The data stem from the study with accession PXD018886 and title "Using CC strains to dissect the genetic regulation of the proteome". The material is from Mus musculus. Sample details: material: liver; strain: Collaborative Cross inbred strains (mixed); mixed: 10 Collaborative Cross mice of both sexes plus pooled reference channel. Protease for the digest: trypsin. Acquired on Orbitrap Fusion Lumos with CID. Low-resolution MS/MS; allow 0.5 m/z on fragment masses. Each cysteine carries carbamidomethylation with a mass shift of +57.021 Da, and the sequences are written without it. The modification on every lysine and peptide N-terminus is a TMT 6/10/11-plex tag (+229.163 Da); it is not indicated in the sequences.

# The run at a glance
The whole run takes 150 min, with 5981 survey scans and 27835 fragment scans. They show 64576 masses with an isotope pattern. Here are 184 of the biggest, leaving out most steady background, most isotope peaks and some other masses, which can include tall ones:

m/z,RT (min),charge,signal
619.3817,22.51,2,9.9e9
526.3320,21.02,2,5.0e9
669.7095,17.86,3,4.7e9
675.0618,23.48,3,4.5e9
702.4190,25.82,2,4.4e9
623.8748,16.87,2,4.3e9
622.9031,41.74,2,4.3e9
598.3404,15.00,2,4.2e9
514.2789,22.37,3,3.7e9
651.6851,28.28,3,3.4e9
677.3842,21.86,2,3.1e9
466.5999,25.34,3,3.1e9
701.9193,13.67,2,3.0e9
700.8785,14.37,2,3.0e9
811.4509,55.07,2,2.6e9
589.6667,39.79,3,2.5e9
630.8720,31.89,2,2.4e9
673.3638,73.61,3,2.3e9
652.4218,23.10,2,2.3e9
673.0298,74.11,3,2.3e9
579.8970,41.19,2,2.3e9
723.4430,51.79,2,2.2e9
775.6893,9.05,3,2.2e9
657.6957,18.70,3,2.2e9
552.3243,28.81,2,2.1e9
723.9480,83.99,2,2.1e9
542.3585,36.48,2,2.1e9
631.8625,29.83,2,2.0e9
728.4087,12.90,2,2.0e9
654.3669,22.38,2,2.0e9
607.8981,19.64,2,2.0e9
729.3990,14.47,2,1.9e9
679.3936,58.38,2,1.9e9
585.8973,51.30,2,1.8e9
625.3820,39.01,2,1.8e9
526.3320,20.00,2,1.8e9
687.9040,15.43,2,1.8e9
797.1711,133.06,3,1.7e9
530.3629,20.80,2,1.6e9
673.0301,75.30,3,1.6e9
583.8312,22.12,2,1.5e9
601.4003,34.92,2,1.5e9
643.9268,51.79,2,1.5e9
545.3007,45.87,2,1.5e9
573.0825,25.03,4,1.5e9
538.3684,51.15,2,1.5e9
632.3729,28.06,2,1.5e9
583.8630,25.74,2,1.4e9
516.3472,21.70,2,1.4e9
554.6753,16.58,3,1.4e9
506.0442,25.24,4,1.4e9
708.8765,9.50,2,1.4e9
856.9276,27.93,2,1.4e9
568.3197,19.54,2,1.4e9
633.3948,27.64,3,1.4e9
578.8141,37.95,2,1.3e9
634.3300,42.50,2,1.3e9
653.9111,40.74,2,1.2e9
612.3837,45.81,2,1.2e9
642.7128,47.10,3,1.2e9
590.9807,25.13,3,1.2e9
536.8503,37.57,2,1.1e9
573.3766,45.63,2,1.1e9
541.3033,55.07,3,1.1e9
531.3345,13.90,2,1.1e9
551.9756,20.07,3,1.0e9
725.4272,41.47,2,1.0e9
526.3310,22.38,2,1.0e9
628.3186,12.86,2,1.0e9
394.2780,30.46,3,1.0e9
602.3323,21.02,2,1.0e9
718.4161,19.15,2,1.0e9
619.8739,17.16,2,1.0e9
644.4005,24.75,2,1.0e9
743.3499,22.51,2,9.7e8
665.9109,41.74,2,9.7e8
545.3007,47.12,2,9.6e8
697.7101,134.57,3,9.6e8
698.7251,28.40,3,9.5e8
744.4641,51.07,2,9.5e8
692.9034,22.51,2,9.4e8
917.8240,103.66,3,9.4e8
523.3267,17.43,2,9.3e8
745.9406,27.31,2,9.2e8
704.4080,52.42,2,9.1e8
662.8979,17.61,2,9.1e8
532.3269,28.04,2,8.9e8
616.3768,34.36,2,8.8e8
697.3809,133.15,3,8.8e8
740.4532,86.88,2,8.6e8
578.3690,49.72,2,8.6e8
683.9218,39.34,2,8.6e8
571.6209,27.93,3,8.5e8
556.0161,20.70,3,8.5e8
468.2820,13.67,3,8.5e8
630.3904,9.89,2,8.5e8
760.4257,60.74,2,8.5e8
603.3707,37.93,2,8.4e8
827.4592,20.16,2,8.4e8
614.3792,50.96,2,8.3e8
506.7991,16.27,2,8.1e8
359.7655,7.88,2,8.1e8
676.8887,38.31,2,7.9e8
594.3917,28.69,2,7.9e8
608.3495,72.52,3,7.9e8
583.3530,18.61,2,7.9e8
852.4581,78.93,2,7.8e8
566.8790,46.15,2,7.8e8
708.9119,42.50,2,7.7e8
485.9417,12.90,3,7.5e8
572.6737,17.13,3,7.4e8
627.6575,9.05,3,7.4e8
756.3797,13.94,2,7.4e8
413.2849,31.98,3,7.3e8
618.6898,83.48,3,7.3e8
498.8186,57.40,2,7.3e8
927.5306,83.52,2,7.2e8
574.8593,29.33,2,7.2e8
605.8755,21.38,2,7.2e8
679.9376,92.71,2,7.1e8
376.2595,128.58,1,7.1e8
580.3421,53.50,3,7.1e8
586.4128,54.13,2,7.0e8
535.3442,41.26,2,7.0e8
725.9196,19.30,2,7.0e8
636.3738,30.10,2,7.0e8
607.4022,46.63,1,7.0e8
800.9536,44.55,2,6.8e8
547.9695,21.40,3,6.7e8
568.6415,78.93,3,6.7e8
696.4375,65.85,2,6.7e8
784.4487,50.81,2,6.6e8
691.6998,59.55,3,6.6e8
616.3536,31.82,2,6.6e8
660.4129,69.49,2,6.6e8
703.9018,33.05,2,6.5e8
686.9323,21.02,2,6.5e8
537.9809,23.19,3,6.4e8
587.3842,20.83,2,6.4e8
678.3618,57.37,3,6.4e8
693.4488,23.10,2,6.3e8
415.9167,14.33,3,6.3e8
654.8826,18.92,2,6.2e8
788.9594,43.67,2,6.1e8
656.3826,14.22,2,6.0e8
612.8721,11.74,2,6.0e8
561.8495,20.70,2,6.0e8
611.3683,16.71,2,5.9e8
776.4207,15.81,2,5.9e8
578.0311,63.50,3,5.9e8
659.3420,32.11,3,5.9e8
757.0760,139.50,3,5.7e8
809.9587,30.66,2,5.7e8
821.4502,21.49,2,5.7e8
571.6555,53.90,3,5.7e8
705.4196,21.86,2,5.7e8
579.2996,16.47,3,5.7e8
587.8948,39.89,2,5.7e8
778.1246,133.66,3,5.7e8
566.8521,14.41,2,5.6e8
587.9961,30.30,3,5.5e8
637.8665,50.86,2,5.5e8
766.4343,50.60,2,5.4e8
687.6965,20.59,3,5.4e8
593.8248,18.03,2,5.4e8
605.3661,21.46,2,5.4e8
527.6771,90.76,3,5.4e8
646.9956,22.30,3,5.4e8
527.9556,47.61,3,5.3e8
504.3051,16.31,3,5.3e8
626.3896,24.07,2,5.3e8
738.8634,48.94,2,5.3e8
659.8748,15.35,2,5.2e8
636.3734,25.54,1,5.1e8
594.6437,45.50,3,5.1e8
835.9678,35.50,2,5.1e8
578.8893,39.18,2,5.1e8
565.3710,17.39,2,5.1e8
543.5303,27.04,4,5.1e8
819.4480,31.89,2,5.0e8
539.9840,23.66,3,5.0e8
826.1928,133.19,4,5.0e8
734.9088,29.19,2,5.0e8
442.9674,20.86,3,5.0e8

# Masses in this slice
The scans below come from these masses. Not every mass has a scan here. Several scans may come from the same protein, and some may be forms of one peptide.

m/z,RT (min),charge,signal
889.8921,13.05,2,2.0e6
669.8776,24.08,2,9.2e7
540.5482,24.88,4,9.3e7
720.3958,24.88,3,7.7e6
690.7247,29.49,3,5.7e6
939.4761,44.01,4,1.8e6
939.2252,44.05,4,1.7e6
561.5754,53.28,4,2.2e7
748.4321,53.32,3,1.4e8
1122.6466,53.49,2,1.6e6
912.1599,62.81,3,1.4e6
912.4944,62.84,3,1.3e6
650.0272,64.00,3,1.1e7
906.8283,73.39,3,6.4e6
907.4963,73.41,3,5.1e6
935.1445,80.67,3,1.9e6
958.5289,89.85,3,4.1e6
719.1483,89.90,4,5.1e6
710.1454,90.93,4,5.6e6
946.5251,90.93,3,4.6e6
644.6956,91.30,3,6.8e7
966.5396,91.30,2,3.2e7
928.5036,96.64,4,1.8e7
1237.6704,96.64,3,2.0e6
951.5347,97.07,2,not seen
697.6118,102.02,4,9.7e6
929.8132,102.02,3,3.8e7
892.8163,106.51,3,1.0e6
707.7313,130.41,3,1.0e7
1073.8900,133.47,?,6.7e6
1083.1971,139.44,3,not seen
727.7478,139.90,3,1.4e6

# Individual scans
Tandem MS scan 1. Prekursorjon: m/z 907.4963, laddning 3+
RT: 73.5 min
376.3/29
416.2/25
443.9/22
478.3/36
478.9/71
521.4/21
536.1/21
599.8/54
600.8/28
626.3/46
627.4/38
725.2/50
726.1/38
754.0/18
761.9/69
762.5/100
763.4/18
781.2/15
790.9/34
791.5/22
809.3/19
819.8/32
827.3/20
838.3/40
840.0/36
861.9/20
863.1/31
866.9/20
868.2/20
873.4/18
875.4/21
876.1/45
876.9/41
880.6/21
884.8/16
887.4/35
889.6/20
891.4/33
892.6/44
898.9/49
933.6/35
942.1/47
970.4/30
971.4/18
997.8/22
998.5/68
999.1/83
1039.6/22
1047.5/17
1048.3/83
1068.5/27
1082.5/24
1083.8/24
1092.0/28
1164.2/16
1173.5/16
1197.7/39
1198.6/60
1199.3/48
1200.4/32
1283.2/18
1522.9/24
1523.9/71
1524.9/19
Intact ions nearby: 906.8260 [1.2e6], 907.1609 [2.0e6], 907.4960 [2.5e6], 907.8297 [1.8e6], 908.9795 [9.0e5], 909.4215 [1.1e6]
Labelled peaks:
y1 +K	376.3
y3 +SY	626.3
y4 +V	725.2
y5 +I	838.3
y7 +LM	1082.5
y12	1522.9
y12++	761.9
b2 +SV	416.2
b7++	478.3
b8 +I	1068.5
b9 +E	1197.7
b13++	790.9
b14++ +G	819.8
b15++ +L	876.1
b17++ +MI	998.5
b18++ +V	1047.5
b15-H2O++	866.9
Sequence: SVPHYAAIEPN(+0.98)GNGLMIVSYK via the M+1 peak (low); alternatively SVPHYAAIEPNGN(+0.98)GLMIVSYK via the M+1 peak (very low); alternatively SVPHYAAIEPNGNGLMIVSYK via the M+2 peak (very low)
The extra dalton could be deamidation or an isotope peak.
Protein: NudC domain-containing protein 1 (Nudcd1, Q6PIP5)

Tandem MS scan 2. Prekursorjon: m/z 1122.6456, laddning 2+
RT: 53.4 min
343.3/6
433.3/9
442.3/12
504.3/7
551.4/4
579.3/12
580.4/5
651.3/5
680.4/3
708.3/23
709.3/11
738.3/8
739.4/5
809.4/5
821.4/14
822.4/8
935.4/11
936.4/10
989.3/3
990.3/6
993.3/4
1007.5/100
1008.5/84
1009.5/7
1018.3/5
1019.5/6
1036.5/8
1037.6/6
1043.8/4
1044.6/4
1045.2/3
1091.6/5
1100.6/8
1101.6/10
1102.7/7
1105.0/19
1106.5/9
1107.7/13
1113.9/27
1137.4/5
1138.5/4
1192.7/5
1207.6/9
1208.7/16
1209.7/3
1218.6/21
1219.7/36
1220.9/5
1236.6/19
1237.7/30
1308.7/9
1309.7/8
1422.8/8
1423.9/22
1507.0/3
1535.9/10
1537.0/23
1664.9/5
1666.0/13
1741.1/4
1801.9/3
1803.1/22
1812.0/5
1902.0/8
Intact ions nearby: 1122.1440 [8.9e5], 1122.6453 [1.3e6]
Labelled peaks:
y2 +GK	433.3
y3 +A	504.3
y4 +F	651.3
y5 +S	738.3
y6 +A	809.4
y8 +PT	1007.5
y9 +V	1106.5
y10 +T	1207.6
y11 +T	1308.7
y12 +N	1422.8
y13 +L	1535.9
y14 +E	1664.9
y15 +H	1801.9
b1 +I	343.3
b2 +V	442.3
b3 +H	579.3
b4 +E	708.3
b5 +L	821.4
b6 +N	935.4
b7 +T	1036.5
b8 +T	1137.4
b9 +V	1236.6
b7-NH3	1019.5
b9-H2O	1218.6
b9-NH3	1219.7
a3	551.4
a4	680.4
b3 M+1	580.4
b4 M+1	709.3
y5 M+1	739.4
b5 M+1	822.4
b7 M+1	1037.6
b8 M+1	1138.5
b9-NH3 M+1	1220.9
y11 M+1	1309.7
Sequence: IVHELNTTVPTASFAGK via the M+1 peak (high)
Protein: Protein MIX23 (Mix23, Q8R3Q6)

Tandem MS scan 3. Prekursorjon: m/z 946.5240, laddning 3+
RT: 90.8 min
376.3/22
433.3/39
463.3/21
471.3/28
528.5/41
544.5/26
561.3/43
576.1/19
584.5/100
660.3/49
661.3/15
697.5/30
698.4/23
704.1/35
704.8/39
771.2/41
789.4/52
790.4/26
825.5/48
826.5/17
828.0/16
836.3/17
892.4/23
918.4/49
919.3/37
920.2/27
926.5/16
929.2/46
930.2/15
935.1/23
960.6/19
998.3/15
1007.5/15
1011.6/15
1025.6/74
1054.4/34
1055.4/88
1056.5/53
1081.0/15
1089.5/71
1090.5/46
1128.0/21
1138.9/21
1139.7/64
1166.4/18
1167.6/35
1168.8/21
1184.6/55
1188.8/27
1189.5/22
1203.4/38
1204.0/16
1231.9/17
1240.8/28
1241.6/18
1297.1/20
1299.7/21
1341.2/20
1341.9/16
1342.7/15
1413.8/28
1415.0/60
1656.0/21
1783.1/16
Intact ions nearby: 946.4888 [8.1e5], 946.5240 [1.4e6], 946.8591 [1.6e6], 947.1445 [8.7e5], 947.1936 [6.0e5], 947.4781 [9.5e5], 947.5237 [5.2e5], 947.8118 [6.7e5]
Labelled peaks:
y1 +K	376.3
y2 +G	433.3
y3 +Q	561.3
y4 +V	660.3
y5 +E	789.4
y6 +E	918.4
y7 +H	1055.4
y7++	528.5
y12++	836.3
y17++	1128.0
y18++ +L	1184.6
y19++ +L	1240.8
b2 +QL	471.3
b4 +LL	697.5
b5 +Q	825.5
b6 +T	926.5
b7 +Q	1054.4
b8 +L	1167.6
b10 +MD	1413.8
b11++ +Q	771.2
b12++ +L	828.0
b13 +Q	1783.1
b14++ +H	960.6
b16++ +EE	1089.5
b17++ +V	1138.9
b18++ +Q	1203.4
b3 or b8++	584.5
y13++ or b13++	892.4
b16-NH3++ or b16-H2O++	1081.0
b19++ or y19-H2O++	1231.9
y4 M+1	661.3
y5 M+1	790.4
b5 M+1	826.5
y6 M+1	919.3
y7 M+1	1056.5
b8 M+1	1168.8
Sequence: QLLLQTQLMDQLQHEEVQGK (high)
Protein: Golgin subfamily A member 2 (Golga2, Q921M4)

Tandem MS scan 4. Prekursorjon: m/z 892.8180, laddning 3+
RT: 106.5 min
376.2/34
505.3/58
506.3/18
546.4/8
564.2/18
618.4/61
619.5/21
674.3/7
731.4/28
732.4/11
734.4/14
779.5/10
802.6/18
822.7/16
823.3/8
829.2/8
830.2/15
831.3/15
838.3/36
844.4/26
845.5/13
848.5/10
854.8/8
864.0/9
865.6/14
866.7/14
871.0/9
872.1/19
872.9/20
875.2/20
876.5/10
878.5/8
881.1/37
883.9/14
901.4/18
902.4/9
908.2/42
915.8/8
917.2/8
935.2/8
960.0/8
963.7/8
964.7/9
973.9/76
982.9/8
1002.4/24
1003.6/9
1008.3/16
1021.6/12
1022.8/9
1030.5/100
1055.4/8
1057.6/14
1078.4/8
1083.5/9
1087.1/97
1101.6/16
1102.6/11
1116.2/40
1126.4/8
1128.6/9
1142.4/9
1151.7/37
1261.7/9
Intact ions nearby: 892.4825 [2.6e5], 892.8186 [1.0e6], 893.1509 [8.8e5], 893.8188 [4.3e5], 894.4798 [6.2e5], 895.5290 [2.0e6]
Labelled peaks:
y1 +K	376.2
y2 +E	505.3
y3 +I	618.4
y4 +L	731.4
y7 +SAL	1002.4
b7	901.4
b9 +SI	1101.6
b10 +C	1261.7
b15++	802.6
b16++ +A	838.3
b17++ +S	881.1
b18++ +A	917.2
b19++ +L	973.9
b20++ +L	1030.5
y14-H2O++	779.5
b19-H2O++	964.7
y2 M+1	506.3
y3 M+1	619.5
y4 M+1	732.4
b7 M+1	902.4
y7 M+1	1003.6
b9 M+1	1102.6
Sequence: PGEFGLASICNGGGGASALLIEK (high)
Protein: Acetyl-CoA acetyltransferase, mitochondrial (Acat1, Q8QZT1)

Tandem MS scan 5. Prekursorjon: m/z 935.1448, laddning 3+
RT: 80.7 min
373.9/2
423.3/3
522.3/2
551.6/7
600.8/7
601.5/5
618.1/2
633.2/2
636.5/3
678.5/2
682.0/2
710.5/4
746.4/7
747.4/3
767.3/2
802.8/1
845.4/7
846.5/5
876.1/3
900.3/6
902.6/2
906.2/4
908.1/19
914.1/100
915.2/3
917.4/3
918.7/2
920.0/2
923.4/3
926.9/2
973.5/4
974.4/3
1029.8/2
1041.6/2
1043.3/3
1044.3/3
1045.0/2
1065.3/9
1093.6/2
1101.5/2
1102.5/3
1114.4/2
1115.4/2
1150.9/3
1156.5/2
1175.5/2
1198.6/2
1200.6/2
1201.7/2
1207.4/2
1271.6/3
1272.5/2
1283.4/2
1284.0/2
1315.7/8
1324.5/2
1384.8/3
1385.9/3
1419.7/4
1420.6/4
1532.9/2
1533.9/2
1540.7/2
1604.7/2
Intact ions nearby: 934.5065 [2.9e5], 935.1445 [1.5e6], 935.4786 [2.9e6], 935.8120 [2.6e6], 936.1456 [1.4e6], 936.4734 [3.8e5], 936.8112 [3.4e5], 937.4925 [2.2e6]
Labelled peaks:
y7	906.2
y8 +H	1043.3
y9 +A	1114.4
y11++ +TM(+15.99)	682.0
y12 +G	1419.7
y12++	710.5
b3 +FQQ	633.2
b6 +LVQ	973.5
b8 +QV	1200.6
b9 +A	1271.6
b10 +L	1384.8
b19++	1207.4
y8 M+1	1044.3
y9 M+1	1115.4
b8 M+1	1201.7
b9 M+1	1272.5
b10 M+1	1385.9
y12 M+1	1420.6
Sequence: FQQLVQQVALGTM(+15.99)AHCQNLTDR (high)
Protein: Elongation factor Ts, mitochondrial (Tsfm, Q9CZR8)

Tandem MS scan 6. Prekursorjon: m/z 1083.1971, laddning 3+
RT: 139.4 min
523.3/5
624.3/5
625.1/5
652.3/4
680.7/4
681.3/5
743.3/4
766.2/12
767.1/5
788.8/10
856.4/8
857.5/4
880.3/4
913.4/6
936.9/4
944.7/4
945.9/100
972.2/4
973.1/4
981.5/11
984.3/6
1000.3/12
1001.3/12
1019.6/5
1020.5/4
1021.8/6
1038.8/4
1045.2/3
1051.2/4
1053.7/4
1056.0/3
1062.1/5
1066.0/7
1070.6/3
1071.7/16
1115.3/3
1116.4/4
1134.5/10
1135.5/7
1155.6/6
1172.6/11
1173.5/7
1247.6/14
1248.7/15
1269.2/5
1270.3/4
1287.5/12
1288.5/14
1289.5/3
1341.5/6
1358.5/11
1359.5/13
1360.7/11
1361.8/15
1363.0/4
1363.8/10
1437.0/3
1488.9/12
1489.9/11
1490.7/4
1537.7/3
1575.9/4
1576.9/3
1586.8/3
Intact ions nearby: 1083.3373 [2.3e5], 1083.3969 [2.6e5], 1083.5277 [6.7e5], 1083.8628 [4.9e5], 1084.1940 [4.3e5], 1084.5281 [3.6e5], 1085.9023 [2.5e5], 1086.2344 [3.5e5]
Labelled peaks:
y4	523.3
y5 +E	652.3
y6 +N	766.2
y7 +F	913.4
y8 +S	1000.3
y9 +D	1115.3
y10 +G	1172.6
y11 +D	1287.5
y12 +A	1358.5
b5	743.3
b6 +I	856.4
b7 +Y	1019.6
b8 +D	1134.5
b9 +I	1247.6
b11 +LQ	1488.9
b12 +S	1575.9
b15++ +SNL	945.9
b16++ +A	981.5
y6 M+1	767.1
b6 M+1	857.5
b7 M+1	1020.5
b8 M+1	1135.5
y10 M+1	1173.5
b11 M+1	1489.9
b12 M+1	1576.9
Sequence: LLASEIYDILQSSNLADGDSFNEM(+15.99)NSR (high)
Protein: Armadillo repeat-containing protein 1 (Armc1, Q9D7A8)

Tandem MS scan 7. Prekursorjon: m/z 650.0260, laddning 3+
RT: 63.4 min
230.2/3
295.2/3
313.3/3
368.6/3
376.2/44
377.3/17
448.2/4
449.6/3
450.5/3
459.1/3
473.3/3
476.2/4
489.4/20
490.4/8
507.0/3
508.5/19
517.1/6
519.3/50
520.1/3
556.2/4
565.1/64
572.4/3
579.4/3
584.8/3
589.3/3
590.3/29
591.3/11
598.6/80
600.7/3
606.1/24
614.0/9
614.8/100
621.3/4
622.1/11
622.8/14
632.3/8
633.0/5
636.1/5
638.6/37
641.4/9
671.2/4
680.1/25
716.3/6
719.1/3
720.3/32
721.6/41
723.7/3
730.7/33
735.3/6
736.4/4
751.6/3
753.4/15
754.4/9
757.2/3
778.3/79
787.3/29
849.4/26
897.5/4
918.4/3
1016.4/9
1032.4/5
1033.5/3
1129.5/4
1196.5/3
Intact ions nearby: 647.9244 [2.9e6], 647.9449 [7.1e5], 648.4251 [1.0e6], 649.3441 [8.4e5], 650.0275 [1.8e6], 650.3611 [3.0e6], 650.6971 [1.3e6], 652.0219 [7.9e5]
Labelled peaks:
y1 +K	376.2
y2 +L	489.4
y3 +T	590.3
y4 +Y	753.4
y8++	614.8
b3 +M(+15.99)PF	621.3
b4 +V	720.3
b6 +PT	918.4
b7 +N	1032.4
b8++ +Y	598.6
b9++ +Y	680.1
b10++ +T	730.7
b11++ +L	787.3
y3-H2O	572.4
y4-H2O	735.3
b8-H2O++	589.3
b10-H2O++	721.6
y2 M+1	490.4
y3 M+1	591.3
y4-H2O M+1	736.4
y4 M+1	754.4
b7 M+1	1033.5
Sequence: M(+15.99)PFVPTNYYTLK (high)
Protein: Aminomethyltransferase, mitochondrial (Amt, Q8CFA2)

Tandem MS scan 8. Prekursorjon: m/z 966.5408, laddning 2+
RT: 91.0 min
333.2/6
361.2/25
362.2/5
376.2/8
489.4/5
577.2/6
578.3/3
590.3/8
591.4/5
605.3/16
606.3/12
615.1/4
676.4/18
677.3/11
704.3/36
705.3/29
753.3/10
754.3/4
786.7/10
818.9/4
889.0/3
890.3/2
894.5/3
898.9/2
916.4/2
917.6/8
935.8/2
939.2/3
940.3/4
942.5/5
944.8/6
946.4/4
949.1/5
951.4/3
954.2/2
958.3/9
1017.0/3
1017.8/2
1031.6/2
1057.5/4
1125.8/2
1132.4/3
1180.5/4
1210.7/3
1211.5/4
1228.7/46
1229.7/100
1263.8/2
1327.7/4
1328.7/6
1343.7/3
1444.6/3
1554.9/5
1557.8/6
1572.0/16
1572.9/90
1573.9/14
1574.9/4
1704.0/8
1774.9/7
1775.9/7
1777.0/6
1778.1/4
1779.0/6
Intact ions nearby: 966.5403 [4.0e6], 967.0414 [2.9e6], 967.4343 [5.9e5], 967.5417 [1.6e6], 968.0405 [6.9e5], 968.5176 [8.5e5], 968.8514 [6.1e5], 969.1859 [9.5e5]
Against scan 7, this peptide measures about 15.99 Da lighter. Recurring here: that scan's y1, y2, y3 and y4. Moved by the same mass: scan 7's b3 to 605.3, b4 to 704.3.
Labelled peaks:
y1 +K	376.2
y2 +L	489.4
y3 +T	590.3
y4 +Y	753.3
y5 +Y	916.4
y8 +PTN	1228.7
y9 +V	1327.7
y11 +PF	1572.0
y11++	786.7
b1 +M	361.2
b3 +PF	605.3
b4 +V	704.3
y8-H2O	1210.7
y8-NH3	1211.5
y11-NH3	1554.9
a1	333.2
a3	577.2
a4	676.4
parent-NH3++	958.3
b1 M+1	362.2
y4 M+1	754.3
Sequence: MPFVPTNYYTLK (high)
Protein: Aminomethyltransferase, mitochondrial (Amt, Q8CFA2)

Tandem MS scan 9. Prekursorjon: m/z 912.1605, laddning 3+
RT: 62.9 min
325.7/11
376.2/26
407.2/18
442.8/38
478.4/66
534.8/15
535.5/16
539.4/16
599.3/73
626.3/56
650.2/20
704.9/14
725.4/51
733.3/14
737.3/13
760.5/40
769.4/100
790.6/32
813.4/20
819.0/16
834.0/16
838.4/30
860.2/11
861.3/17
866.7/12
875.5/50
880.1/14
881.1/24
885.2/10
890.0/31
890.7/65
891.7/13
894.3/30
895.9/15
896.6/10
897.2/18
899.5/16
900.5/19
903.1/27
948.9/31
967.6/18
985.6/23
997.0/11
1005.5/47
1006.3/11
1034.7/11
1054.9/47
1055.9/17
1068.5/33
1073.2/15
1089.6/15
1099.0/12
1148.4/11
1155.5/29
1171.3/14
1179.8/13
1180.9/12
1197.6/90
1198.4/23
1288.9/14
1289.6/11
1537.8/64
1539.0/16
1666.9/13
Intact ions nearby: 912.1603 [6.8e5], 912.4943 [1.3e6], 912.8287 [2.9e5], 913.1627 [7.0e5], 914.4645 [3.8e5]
Labelled peaks:
y1 +K	376.2
y2 +Y	539.4
y3 +S	626.3
y4 +V	725.4
y5 +I	838.4
y6 +M(+15.99)	985.6
y8 +GL	1155.5
y12	1537.8
y12++	769.4
y13 +E	1666.9
y13++	834.0
y14++ +I	890.7
b4	650.2
b4++	325.7
b5 +Y	813.4
b5++	407.2
b6++ +A	442.8
b7++ +A	478.4
b8 +I	1068.5
b8++	534.8
b9 +E	1197.6
b9++	599.3
b11++ +PN	704.9
b12++ +G	733.3
b13++ +N	790.6
b14++ +G	819.0
b15++ +L	875.5
b16++ +M(+15.99)	948.9
b17++ +I	1005.5
b18++ +V	1054.9
b19++ +S	1099.0
y12-H2O++	760.5
b19-H2O++	1089.6
b20-H2O++	1171.3
b9 M+1	1198.4
y12 M+1	1539.0
Sequence: SVPHYAAIEPNGNGLM(+15.99)IVSYK (high)
Protein: NudC domain-containing protein 1 (Nudcd1, Q6PIP5)

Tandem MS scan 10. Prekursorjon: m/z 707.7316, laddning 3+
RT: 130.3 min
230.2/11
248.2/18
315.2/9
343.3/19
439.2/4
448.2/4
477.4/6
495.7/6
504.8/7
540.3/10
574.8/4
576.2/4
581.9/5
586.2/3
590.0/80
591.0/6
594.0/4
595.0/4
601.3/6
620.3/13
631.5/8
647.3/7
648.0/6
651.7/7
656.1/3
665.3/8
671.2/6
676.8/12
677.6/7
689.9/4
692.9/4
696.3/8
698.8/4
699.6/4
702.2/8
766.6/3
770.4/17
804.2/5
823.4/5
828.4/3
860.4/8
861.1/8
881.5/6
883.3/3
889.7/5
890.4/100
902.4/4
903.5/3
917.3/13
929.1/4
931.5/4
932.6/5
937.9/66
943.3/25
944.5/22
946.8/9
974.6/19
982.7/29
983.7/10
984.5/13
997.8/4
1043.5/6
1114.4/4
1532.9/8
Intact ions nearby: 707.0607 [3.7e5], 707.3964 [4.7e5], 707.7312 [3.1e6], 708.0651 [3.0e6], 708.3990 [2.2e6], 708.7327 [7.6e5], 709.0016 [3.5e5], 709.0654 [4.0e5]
Labelled peaks: none made
Sequence: none found

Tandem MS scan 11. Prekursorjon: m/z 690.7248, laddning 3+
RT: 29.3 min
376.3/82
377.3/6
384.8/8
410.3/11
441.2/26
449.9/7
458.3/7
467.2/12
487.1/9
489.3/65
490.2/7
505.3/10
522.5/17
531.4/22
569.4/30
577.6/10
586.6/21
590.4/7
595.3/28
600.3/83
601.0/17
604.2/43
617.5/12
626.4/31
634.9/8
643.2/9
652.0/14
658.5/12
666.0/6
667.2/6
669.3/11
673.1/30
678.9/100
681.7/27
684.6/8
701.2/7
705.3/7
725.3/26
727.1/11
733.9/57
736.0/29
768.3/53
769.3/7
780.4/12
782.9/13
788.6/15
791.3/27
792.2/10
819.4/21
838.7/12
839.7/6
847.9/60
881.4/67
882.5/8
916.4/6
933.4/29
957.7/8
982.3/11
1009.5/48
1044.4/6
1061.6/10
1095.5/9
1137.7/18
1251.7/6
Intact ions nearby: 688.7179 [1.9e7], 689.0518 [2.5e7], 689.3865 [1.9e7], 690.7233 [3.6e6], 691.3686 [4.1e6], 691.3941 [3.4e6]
Labelled peaks:
y1 +K	376.3
y2 +L	489.3
y3 +D	604.2
y5 +QS	819.4
y5++	410.3
y6 +N	933.4
y6++	467.2
y7 +Q	1061.6
y7++	531.4
y8++ +Q	595.3
y9++ +L	652.0
y11++ +PA	736.0
b2 +QE	487.1
b3 +L	600.3
b5 +PA	768.3
b5++	384.8
b6 +L	881.4
b7 +Q	1009.5
b7++	505.3
b8 +Q	1137.7
b8++	569.4
b9 +N	1251.7
b9++	626.4
b11++ +QS	733.9
b12++ +D	791.3
b13++ +L	847.9
y6-NH3	916.4
y7-NH3	1044.4
b9-H2O++	617.5
a4	669.3
y1 M+1	377.3
y2 M+1	490.2
b5 M+1	769.3
b6 M+1	882.5
Sequence: QELPALQQNQSDLK (high)
Protein: Actin cross-linking family 7 (Macf1, B1ARU4)

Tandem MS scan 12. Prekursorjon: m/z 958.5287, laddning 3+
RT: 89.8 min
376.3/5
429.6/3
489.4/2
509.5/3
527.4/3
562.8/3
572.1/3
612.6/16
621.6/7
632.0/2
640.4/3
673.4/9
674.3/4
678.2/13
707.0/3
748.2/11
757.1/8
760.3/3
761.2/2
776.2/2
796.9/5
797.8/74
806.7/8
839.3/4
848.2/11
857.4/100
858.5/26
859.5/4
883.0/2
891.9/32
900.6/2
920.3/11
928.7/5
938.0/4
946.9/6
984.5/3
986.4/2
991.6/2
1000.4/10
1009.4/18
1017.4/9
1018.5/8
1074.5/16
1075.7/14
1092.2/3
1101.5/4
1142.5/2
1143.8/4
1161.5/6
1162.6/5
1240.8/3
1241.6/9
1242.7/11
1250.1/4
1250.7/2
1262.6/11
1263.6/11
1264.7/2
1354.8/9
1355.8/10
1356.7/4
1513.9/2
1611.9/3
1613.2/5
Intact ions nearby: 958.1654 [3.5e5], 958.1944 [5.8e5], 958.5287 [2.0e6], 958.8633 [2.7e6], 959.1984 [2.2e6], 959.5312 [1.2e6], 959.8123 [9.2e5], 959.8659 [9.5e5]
Labelled peaks:
y1 +K	376.3
y2 +L	489.4
y4 +PS	673.4
y6 +PS	857.4
y7 +C	1017.4
y8 +G	1074.5
y9 +S	1161.5
y10 +T	1262.6
b3 +SPI	527.4
b4 +L	640.4
b7 +NTE	984.5
b9 +GT	1142.5
b10 +V	1241.6
b11 +I	1354.8
b13++ +GT	757.1
b14 +V	1611.9
b14++	806.7
b16++ +TS	900.6
b18++ +GC	1009.4
b14-H2O++	797.8
b16-H2O++	891.9
y7-NH3 or b18-H2O++	1000.4
y4 M+1	674.3
y6 M+1	858.5
y9 M+1	1162.6
Sequence: SPILNTEGTVIGTVTSGCPSPSLK (high)
Protein: Aminomethyltransferase, mitochondrial (Amt, Q8CFA2)

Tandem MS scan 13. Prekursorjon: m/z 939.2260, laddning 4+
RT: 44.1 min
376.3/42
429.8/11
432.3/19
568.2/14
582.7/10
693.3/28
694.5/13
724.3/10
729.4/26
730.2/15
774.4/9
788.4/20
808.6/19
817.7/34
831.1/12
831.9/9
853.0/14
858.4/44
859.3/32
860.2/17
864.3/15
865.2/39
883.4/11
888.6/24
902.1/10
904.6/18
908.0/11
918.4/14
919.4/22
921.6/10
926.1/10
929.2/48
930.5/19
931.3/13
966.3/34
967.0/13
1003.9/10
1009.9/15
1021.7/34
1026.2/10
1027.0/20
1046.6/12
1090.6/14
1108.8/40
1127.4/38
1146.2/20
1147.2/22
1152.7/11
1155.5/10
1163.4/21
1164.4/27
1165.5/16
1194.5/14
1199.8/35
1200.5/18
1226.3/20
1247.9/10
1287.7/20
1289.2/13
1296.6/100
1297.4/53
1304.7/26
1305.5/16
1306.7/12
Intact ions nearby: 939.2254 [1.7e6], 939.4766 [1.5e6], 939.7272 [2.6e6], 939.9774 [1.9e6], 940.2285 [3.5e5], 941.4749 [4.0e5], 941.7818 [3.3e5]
Labelled peaks:
y1 +K	376.3
y4 +TTD	693.3
y5 +D	808.6
y10	1304.7
y12++ +NK	888.6
y14++ +FQ	1026.2
y17++ +WQE	1247.9
y18++ +P	1296.6
y21+++ +APH	966.3
b2 +AM	432.3
b5 +PAE	729.4
b6 +E	858.4
b7 +A	929.2
b9 +PH	1163.4
b14++	926.1
b17+++ +QNK	817.7
y6-H2O	918.4
y6-NH3	919.4
y15++ or y8-H2O	1090.6
b5 M+1	730.2
y10 M+1	1305.5
Sequence: AMPAEEAPHPWQEFQNKPVGDQDTTDK (high)
Protein: Pentatricopeptide repeat-containing protein 1, mitochondrial (Ptcd1, Q8C2E4)

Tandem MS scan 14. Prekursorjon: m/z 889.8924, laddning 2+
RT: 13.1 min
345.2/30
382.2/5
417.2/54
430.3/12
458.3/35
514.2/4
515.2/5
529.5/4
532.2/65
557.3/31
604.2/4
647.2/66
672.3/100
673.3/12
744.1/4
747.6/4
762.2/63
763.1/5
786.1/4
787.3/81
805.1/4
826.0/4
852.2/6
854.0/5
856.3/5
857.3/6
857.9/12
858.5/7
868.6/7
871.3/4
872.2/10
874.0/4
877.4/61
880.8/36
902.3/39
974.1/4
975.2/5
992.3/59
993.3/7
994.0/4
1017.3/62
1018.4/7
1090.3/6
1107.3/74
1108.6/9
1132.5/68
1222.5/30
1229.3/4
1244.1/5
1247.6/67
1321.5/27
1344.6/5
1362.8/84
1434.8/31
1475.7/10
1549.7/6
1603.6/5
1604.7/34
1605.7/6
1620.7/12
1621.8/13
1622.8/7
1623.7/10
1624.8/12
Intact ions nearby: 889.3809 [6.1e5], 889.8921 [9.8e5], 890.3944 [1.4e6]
Labelled peaks:
y3 +LER	417.2
y4 +D	532.2
y5 +D	647.2
y6 +D	762.2
y7 +D	877.4
y8 +D	992.3
y9 +D	1107.3
y10 +D	1222.5
y11 +V	1321.5
y12 +I	1434.8
b1 +D	345.2
b2 +I	458.3
b3 +V	557.3
b4 +D	672.3
b5 +D	787.3
b6 +D	902.3
b7 +D	1017.3
b8 +D	1132.5
b9 +D	1247.6
b10 +D	1362.8
b11 +L	1475.7
b12 +E	1604.7
y4-H2O	514.2
y4-NH3	515.2
y8-NH3	975.2
y9-NH3	1090.3
b9-H2O	1229.3
b10-H2O	1344.6
a2	430.3
a3	529.5
parent-H2O++	880.8
b4 M+1	673.3
y6 M+1	763.1
y8 M+1	993.3
b7 M+1	1018.4
b12 M+1	1605.7
Sequence: DIVDDDDDDDLER (high)
Protein: Spermatogenesis-defective protein 39 homolog (Vipas39, Q8BGQ1)

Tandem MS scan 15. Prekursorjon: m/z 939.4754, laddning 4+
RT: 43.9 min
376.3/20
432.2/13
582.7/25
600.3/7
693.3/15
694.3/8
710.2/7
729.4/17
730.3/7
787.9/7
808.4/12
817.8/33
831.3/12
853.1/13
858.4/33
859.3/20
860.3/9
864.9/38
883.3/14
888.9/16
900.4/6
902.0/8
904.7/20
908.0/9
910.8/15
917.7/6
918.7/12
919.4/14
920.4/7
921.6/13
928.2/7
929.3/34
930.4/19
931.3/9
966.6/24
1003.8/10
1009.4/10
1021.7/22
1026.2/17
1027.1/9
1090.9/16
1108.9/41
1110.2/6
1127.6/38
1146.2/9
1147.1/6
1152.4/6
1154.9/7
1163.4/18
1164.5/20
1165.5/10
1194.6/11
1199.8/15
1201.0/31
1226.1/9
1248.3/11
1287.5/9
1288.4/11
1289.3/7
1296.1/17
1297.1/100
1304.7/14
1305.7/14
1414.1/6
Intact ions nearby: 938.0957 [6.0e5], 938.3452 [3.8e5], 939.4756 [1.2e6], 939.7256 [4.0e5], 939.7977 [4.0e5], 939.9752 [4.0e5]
Labelled peaks:
y1 +K	376.3
y4 +TTD	693.3
y5 +D	808.4
y10	1304.7
y14++	1026.2
y15++ +E	1090.9
y16++ +Q	1154.9
y18++ +PW	1296.1
y18+++	864.9
b2 +AM	432.2
b4 +PA	600.3
b5 +E	729.4
b6 +E	858.4
b7 +A	929.3
b9 +PH	1163.4
b12++ +PWQ	787.9
b17++	1226.1
b17+++	817.8
b20+++ +PVG	902.0
y6-NH3	919.4
y22+++ or b8-NH3	1009.4
y4 M+1	694.3
b5 M+1	730.3
b6 M+1	859.3
y6-NH3 M+1	920.4
b7 M+1	930.4
y10 M+1	1305.7
Sequence: AMPAEEAPHPWQEFQNKPVGDQDTTDK via the M+1 peak (low); alternatively AMPAEEAPHPWQEFQN(+0.98)KPVGDQDTTDK (very low)
Protein: Pentatricopeptide repeat-containing protein 1, mitochondrial (Ptcd1, Q8C2E4), if the peptide is right

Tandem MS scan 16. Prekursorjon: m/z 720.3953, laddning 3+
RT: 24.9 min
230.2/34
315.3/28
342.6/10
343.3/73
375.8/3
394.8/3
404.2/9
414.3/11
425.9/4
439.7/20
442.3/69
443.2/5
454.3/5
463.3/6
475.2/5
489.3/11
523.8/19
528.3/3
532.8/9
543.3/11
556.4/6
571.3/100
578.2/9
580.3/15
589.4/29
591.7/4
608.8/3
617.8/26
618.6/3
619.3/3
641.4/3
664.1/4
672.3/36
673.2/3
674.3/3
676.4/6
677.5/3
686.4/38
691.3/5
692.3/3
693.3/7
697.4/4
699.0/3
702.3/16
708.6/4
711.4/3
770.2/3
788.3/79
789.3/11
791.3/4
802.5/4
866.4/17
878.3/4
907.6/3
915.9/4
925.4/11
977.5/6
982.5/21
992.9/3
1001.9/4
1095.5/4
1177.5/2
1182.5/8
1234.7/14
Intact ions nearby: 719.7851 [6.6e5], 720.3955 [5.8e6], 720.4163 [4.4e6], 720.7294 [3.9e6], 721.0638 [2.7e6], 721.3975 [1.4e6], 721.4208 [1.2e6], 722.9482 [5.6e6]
Labelled peaks:
y6	578.2
y7 +I	691.3
y8 +P	788.3
y9 +H	925.4
y9++	463.3
y10 +G	982.5
y11 +L	1095.5
y12 +S	1182.5
y12++	591.7
y13++ +V	641.4
y17++	802.5
y19++ +NI	915.9
b3 +VNI	556.4
b4 +H	693.3
b5++ +G	375.8
b6++ +G	404.2
b7++ +A	439.7
b8 +V	977.5
b8++	489.3
b9++ +S	532.8
b10++ +L	589.4
b11 +G	1234.7
b11++	617.8
b12++ +H	686.4
b14++ +PI	791.3
b19++	992.9
y7-NH3	674.3
b4-NH3	676.4
b9-H2O++	523.8
b10-H2O++	580.3
a3	528.3
b4-NH3 M+1	677.5
y8 M+1	789.3
Sequence: VNIHGGAVSLGHPIGMSGAR (high)
Protein: Acetyl-CoA acetyltransferase, mitochondrial (Acat1, Q8QZT1)

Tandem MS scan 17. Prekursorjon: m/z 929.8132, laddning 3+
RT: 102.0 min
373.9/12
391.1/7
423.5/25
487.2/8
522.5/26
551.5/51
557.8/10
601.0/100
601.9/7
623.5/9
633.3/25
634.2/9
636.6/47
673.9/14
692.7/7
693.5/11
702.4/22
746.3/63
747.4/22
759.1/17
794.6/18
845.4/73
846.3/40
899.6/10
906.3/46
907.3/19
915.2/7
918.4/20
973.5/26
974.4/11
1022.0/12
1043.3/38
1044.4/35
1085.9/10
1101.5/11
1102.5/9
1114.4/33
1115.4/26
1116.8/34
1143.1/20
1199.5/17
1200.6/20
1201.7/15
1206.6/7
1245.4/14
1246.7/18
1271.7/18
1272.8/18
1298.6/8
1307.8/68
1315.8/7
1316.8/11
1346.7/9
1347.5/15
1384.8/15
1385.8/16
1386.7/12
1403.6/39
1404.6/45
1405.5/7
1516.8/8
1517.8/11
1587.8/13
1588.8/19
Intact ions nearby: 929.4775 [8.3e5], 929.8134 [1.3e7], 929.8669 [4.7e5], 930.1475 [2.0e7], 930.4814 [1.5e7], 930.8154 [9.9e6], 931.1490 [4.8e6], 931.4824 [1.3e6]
Against scan 5, the neutral mass is about 15.99 Da lighter. The peaks in common include that scan's b3, b6, b8, b9, b10, y7, y8 and y9. Moved by the same mass, divided by the ion's charge: that scan's b19++ to 1199.5, y11++ to 673.9, y12 to 1403.6, y12++ to 702.4.
Labelled peaks:
y3 +TDR	391.1
y6 +QNL	746.3
y7 +C	906.3
y8 +H	1043.3
y9 +A	1114.4
y9++	557.8
y10 +M	1245.4
y10++	623.5
y11++ +T	673.9
y12 +G	1403.6
y12++	702.4
y13++ +L	759.1
y14 +A	1587.8
y14++	794.6
y21++	1206.6
b3 +FQQ	633.3
b5 +LV	845.4
b6 +Q	973.5
b7 +Q	1101.5
b7++	551.5
b8 +V	1200.6
b9 +A	1271.7
b10 +L	1384.8
b17++	1085.9
b18++ +N	1143.1
b19++ +L	1199.5
y6++ or b4++	373.9
b16++ or y18++	1022.0
b3 M+1	634.2
y6 M+1	747.4
b5 M+1	846.3
y7 M+1	907.3
b6 M+1	974.4
b7 M+1	1102.5
y9 M+1	1115.4
b8 M+1	1201.7
b10 M+1	1385.8
Sequence: FQQLVQQVALGTMAHCQNLTDR (high)
Protein: Elongation factor Ts, mitochondrial (Tsfm, Q9CZR8)

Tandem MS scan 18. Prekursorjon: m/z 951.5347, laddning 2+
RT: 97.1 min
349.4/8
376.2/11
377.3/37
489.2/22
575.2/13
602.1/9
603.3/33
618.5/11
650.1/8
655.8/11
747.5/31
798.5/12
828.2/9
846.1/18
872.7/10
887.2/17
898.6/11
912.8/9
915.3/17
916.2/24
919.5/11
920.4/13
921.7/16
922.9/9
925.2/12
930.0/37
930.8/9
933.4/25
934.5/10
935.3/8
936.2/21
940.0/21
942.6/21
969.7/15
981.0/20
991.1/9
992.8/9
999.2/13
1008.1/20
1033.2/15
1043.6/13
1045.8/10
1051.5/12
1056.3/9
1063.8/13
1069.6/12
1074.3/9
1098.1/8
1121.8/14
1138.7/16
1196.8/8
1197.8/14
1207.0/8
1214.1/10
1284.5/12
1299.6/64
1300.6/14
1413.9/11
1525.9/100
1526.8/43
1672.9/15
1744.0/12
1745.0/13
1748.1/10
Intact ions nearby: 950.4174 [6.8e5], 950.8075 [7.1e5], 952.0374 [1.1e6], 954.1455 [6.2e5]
Labelled peaks:
y1 +K	376.2
y2 +L	489.2
y3 +E	618.5
y4 +E	747.5
y8++	602.1
y9 +P	1299.6
y11 +PE	1525.9
b1 +F	377.3
b3 +PE	603.3
b9	1284.5
b10 +E	1413.9
b8-NH3	1138.7
a1	349.4
a3	575.2
parent-H2O++	942.6
y9 M+1	1300.6
Sequence: FPEPQEVVEELK (high)
Protein: Selenoprotein H (Selenoh, Q3UQA7)

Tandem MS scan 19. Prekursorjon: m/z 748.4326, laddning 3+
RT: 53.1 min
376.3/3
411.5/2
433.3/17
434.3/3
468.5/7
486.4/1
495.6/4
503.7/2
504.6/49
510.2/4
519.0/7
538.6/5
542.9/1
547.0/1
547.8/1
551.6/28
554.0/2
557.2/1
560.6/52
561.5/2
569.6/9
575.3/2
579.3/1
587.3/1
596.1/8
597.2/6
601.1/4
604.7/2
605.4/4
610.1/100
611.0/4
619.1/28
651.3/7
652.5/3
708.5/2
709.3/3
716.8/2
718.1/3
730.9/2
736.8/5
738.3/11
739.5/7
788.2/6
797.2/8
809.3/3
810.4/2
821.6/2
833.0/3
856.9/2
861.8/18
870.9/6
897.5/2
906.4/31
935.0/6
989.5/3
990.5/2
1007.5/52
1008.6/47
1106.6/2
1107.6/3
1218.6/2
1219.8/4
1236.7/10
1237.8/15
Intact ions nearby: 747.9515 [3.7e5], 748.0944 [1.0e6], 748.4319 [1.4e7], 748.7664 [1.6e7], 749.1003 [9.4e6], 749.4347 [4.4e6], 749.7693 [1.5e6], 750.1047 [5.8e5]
Labelled peaks:
y1 +K	376.3
y2 +G	433.3
y4 +FA	651.3
y5 +S	738.3
y8 +PTA	1007.5
y8++	504.6
y9 +V	1106.6
y9++	554.0
y14++	833.0
b3 +IVH	579.3
b4 +E	708.5
b8++	569.6
b9 +V	1236.7
b9++	619.1
b15++	906.4
y8-H2O	989.5
b8-H2O++	560.6
b9-H2O++	610.1
b14-H2O++ or b14-NH3++	861.8
y2 M+1	434.3
y4 M+1	652.5
Sequence: IVHELNTTVPTASFAGK (high)
Protein: Protein MIX23 (Mix23, Q8R3Q6)

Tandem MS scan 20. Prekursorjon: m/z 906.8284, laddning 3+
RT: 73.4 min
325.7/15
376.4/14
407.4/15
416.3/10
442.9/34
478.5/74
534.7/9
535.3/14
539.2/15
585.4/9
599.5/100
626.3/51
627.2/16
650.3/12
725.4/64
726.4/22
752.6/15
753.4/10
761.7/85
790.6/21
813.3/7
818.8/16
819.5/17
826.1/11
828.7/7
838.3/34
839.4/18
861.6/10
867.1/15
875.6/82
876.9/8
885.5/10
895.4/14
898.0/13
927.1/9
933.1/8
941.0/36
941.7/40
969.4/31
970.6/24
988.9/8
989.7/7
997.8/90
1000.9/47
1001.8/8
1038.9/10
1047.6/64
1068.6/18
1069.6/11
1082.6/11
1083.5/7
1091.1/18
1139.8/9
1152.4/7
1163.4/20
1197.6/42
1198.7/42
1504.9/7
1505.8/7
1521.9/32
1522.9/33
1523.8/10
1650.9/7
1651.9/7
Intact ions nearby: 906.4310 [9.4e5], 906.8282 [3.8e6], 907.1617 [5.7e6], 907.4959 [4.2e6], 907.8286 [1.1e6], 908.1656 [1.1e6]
Against scan 9, this peptide measures about 16.00 Da lighter. Recurring here: that scan's b13++, b14++, b15++, y1, y2, y3, y4 and y5. Moved by the same mass, divided by the ion's charge: that scan's b16++ to 941.0, b17++ to 997.8, y6 to 969.4, y8 to 1139.8, y12 to 1521.9.
Labelled peaks:
y1 +K	376.4
y2 +Y	539.2
y3 +S	626.3
y4 +V	725.4
y5 +I	838.3
y6 +M	969.4
y7 +L	1082.6
y8 +G	1139.8
y12	1521.9
y12++	761.7
y13 +E	1650.9
y13++	826.1
y19++	1152.4
b2 +SV	416.3
b4 +PH	650.3
b4++	325.7
b5 +Y	813.3
b5++	407.4
b6++ +A	442.9
b7++ +A	478.5
b8 +I	1068.6
b8++	535.3
b9 +E	1197.6
b9++	599.5
b13++	790.6
b14++ +G	818.8
b15++ +L	875.6
b16++ +M	941.0
b17++ +I	997.8
y12-NH3	1504.9
y3 M+1	627.2
y4 M+1	726.4
y5 M+1	839.4
y6 M+1	970.6
b8 M+1	1069.6
y7 M+1	1083.5
y12-NH3 M+1	1505.8
y12 M+1	1522.9
y13 M+1	1651.9
Sequence: SVPHYAAIEPNGNGLMIVSYK (high)
Protein: NudC domain-containing protein 1 (Nudcd1, Q6PIP5)

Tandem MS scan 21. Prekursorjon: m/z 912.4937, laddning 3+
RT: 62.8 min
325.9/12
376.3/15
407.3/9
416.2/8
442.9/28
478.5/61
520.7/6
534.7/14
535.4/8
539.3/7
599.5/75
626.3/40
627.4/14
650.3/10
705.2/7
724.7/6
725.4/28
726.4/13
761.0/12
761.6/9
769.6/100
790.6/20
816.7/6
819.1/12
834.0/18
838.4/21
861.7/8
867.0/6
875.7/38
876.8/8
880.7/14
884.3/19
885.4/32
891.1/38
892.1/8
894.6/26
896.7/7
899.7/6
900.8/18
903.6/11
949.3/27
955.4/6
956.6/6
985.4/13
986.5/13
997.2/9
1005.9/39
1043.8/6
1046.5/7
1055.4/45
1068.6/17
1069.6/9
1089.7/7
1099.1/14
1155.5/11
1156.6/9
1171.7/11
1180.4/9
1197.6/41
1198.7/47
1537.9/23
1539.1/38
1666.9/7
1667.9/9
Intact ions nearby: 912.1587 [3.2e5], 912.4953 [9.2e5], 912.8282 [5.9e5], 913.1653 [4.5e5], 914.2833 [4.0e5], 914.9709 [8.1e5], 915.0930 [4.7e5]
Labelled peaks:
y1 +K	376.3
y2 +Y	539.3
y3 +S	626.3
y4 +V	725.4
y5 +I	838.4
y6 +M(+15.99)	985.4
y8 +GL	1155.5
y12	1537.9
y12++	769.6
y13 +E	1666.9
y13++	834.0
b2 +SV	416.2
b4 +PH	650.3
b4++	325.9
b5++ +Y	407.3
b6 +A	884.3
b6++	442.9
b7 +A	955.4
b7++	478.5
b8 +I	1068.6
b8++	534.7
b9 +E	1197.6
b9++	599.5
b13++	790.6
b14++ +G	819.1
b15++ +L	875.7
b16++ +M(+15.99)	949.3
b17++ +I	1005.9
b18++ +V	1055.4
b20++ +SY	1180.4
b19-H2O++	1089.7
y3 M+1	627.4
y4 M+1	726.4
b8 M+1	1069.6
y8 M+1	1156.6
Sequence: SVPHYAAIEPNGNGLM(+15.99)IVSYK via the M+1 peak (fairly high)
Protein: NudC domain-containing protein 1 (Nudcd1, Q6PIP5)

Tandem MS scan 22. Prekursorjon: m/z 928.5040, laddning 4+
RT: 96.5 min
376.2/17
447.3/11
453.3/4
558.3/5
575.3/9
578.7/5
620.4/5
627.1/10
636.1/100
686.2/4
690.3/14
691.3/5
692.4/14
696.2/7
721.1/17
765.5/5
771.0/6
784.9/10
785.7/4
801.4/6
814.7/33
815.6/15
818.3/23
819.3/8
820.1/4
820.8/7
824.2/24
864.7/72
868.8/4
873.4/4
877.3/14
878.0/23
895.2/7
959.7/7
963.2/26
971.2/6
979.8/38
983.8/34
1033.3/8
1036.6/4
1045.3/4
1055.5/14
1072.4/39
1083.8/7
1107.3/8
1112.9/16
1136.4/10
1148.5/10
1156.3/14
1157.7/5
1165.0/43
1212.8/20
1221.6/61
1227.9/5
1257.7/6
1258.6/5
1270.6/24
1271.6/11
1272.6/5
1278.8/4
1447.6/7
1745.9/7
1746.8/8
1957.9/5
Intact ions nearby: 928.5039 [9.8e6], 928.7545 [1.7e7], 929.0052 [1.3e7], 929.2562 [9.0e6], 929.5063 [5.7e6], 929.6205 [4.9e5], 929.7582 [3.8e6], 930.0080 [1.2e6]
Labelled peaks:
y1 +K	376.2
y2 +A	447.3
y3 +Q	575.3
y4 +D	690.3
y5 +Q	818.3
y9	1270.6
y9++	636.1
y10++ +L	692.4
y11++ +G	721.1
y12++ +Q	784.9
y14++ +NA	877.3
y16++ +LV	983.8
y17++ +V	1033.3
y18++ +T	1083.8
b4	686.2
b7 +QLQ	1055.5
b9 +TT	1257.7
b13	1745.9
b13++	873.4
b15 +LV	1957.9
b15++	979.8
b16++ +N	1036.6
b17++ +A	1072.4
b18++ +Q	1136.4
b19++ +G	1165.0
b20++ +L	1221.6
y5-NH3	801.4
y4 M+1	691.3
y5 M+1	819.3
b9 M+1	1258.6
y9 M+1	1271.6
b13 M+1	1746.8
Sequence: NLTQQLQTTCQTVLVNAQGLPQNIQDQAK (high)
Protein: Perilipin-2 (Plin2, P43883)

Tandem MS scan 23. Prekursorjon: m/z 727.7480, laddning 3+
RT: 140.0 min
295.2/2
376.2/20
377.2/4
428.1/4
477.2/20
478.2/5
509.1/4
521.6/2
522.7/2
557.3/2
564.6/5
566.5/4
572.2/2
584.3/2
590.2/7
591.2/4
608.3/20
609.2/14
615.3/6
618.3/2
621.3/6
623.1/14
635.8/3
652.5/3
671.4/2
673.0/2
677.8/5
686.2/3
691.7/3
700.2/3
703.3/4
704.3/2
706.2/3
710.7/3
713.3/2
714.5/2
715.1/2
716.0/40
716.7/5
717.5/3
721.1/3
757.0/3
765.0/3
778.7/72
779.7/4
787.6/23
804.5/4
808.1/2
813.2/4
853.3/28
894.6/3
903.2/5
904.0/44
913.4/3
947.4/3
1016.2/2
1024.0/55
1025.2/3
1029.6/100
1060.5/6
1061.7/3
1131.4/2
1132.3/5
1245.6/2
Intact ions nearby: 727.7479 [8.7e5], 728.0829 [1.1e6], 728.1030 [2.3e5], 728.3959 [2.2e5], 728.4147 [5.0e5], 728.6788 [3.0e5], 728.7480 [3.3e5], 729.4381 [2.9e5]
Labelled peaks:
y1 +K	376.2
y2 +T	477.2
y3 +M	608.3
b3 +QLL	584.3
b8	1131.4
b9++ +I	623.1
b12++ +DTL	787.6
b13++ +M	853.3
b14++ +T	904.0
y4-H2O	703.3
b12-H2O++	778.7
y1 M+1	377.2
y2 M+1	478.2
y4-H2O M+1	704.3
Sequence: QLLTSLMDIDTLMTK (high)
Protein: Tryptophan 2,3-dioxygenase (Tdo2, P48776)

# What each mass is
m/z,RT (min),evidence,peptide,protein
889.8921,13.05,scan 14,DIVDDDDDDDLER,Vipas39
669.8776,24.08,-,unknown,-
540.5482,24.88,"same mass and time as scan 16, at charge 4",VNIHGGAVSLGHPIGMSGAR,Acat1
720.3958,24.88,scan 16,VNIHGGAVSLGHPIGMSGAR,Acat1
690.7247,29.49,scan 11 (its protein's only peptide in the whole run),QELPALQQNQSDLK,Macf1 (rests on one peptide)
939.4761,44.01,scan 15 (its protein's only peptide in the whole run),AMPAEEAPHPWQEFQNKPVGDQDTTDK via the M+1 peak (uncertain),"Ptcd1, if the peptide is right (rests on one peptide)"
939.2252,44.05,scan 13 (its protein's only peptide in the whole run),AMPAEEAPHPWQEFQNKPVGDQDTTDK,Ptcd1 (rests on one peptide)
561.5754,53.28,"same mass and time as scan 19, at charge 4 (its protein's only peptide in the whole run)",IVHELNTTVPTASFAGK,Mix23 (rests on one peptide)
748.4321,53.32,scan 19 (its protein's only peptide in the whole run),IVHELNTTVPTASFAGK,Mix23 (rests on one peptide)
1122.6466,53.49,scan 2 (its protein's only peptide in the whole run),IVHELNTTVPTASFAGK via the M+1 peak,Mix23 (rests on one peptide)
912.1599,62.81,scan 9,SVPHYAAIEPNGNGLM(+15.99)IVSYK,Nudcd1
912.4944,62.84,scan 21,SVPHYAAIEPNGNGLM(+15.99)IVSYK via the M+1 peak,Nudcd1
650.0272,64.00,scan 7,M(+15.99)PFVPTNYYTLK,Amt
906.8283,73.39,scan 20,SVPHYAAIEPNGNGLMIVSYK,Nudcd1
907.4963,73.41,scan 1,SVPHYAAIEPN(+0.98)GNGLMIVSYK via the M+1 peak (uncertain),Nudcd1
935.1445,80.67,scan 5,FQQLVQQVALGTM(+15.99)AHCQNLTDR,Tsfm
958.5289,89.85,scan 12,SPILNTEGTVIGTVTSGCPSPSLK,Amt
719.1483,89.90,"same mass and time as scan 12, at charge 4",SPILNTEGTVIGTVTSGCPSPSLK,Amt
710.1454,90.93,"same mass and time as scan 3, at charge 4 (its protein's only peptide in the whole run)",QLLLQTQLMDQLQHEEVQGK,Golga2 (rests on one peptide)
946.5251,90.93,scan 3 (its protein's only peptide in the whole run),QLLLQTQLMDQLQHEEVQGK,Golga2 (rests on one peptide)
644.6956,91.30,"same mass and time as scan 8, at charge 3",MPFVPTNYYTLK,Amt
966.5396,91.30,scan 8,MPFVPTNYYTLK,Amt
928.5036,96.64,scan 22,NLTQQLQTTCQTVLVNAQGLPQNIQDQAK,Plin2
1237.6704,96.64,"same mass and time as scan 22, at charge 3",NLTQQLQTTCQTVLVNAQGLPQNIQDQAK,Plin2
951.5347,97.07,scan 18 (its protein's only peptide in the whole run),FPEPQEVVEELK,Selenoh (rests on one peptide)
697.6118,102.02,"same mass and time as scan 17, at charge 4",FQQLVQQVALGTMAHCQNLTDR,Tsfm
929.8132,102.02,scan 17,FQQLVQQVALGTMAHCQNLTDR,Tsfm
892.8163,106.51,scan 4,PGEFGLASICNGGGGASALLIEK,Acat1
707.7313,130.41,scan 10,unknown,-
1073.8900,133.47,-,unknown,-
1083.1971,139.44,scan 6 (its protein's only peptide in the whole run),LLASEIYDILQSSNLADGDSFNEM(+15.99)NSR,Armc1 (rests on one peptide)
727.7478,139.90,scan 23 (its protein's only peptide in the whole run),QLLTSLMDIDTLMTK,Tdo2 (rests on one peptide)

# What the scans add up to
- Scans 4 and 16: 2 peptides of Acetyl-CoA acetyltransferase, mitochondrial (Acat1, Q8QZT1). These scans cover residues 371-390 and 401-423 of its 424 residues.
- Scans 7, 8 and 12: 2 peptides of Aminomethyltransferase, mitochondrial (Amt, Q8CFA2). These scans cover residues 334-357 and 392-403 of its 403 residues.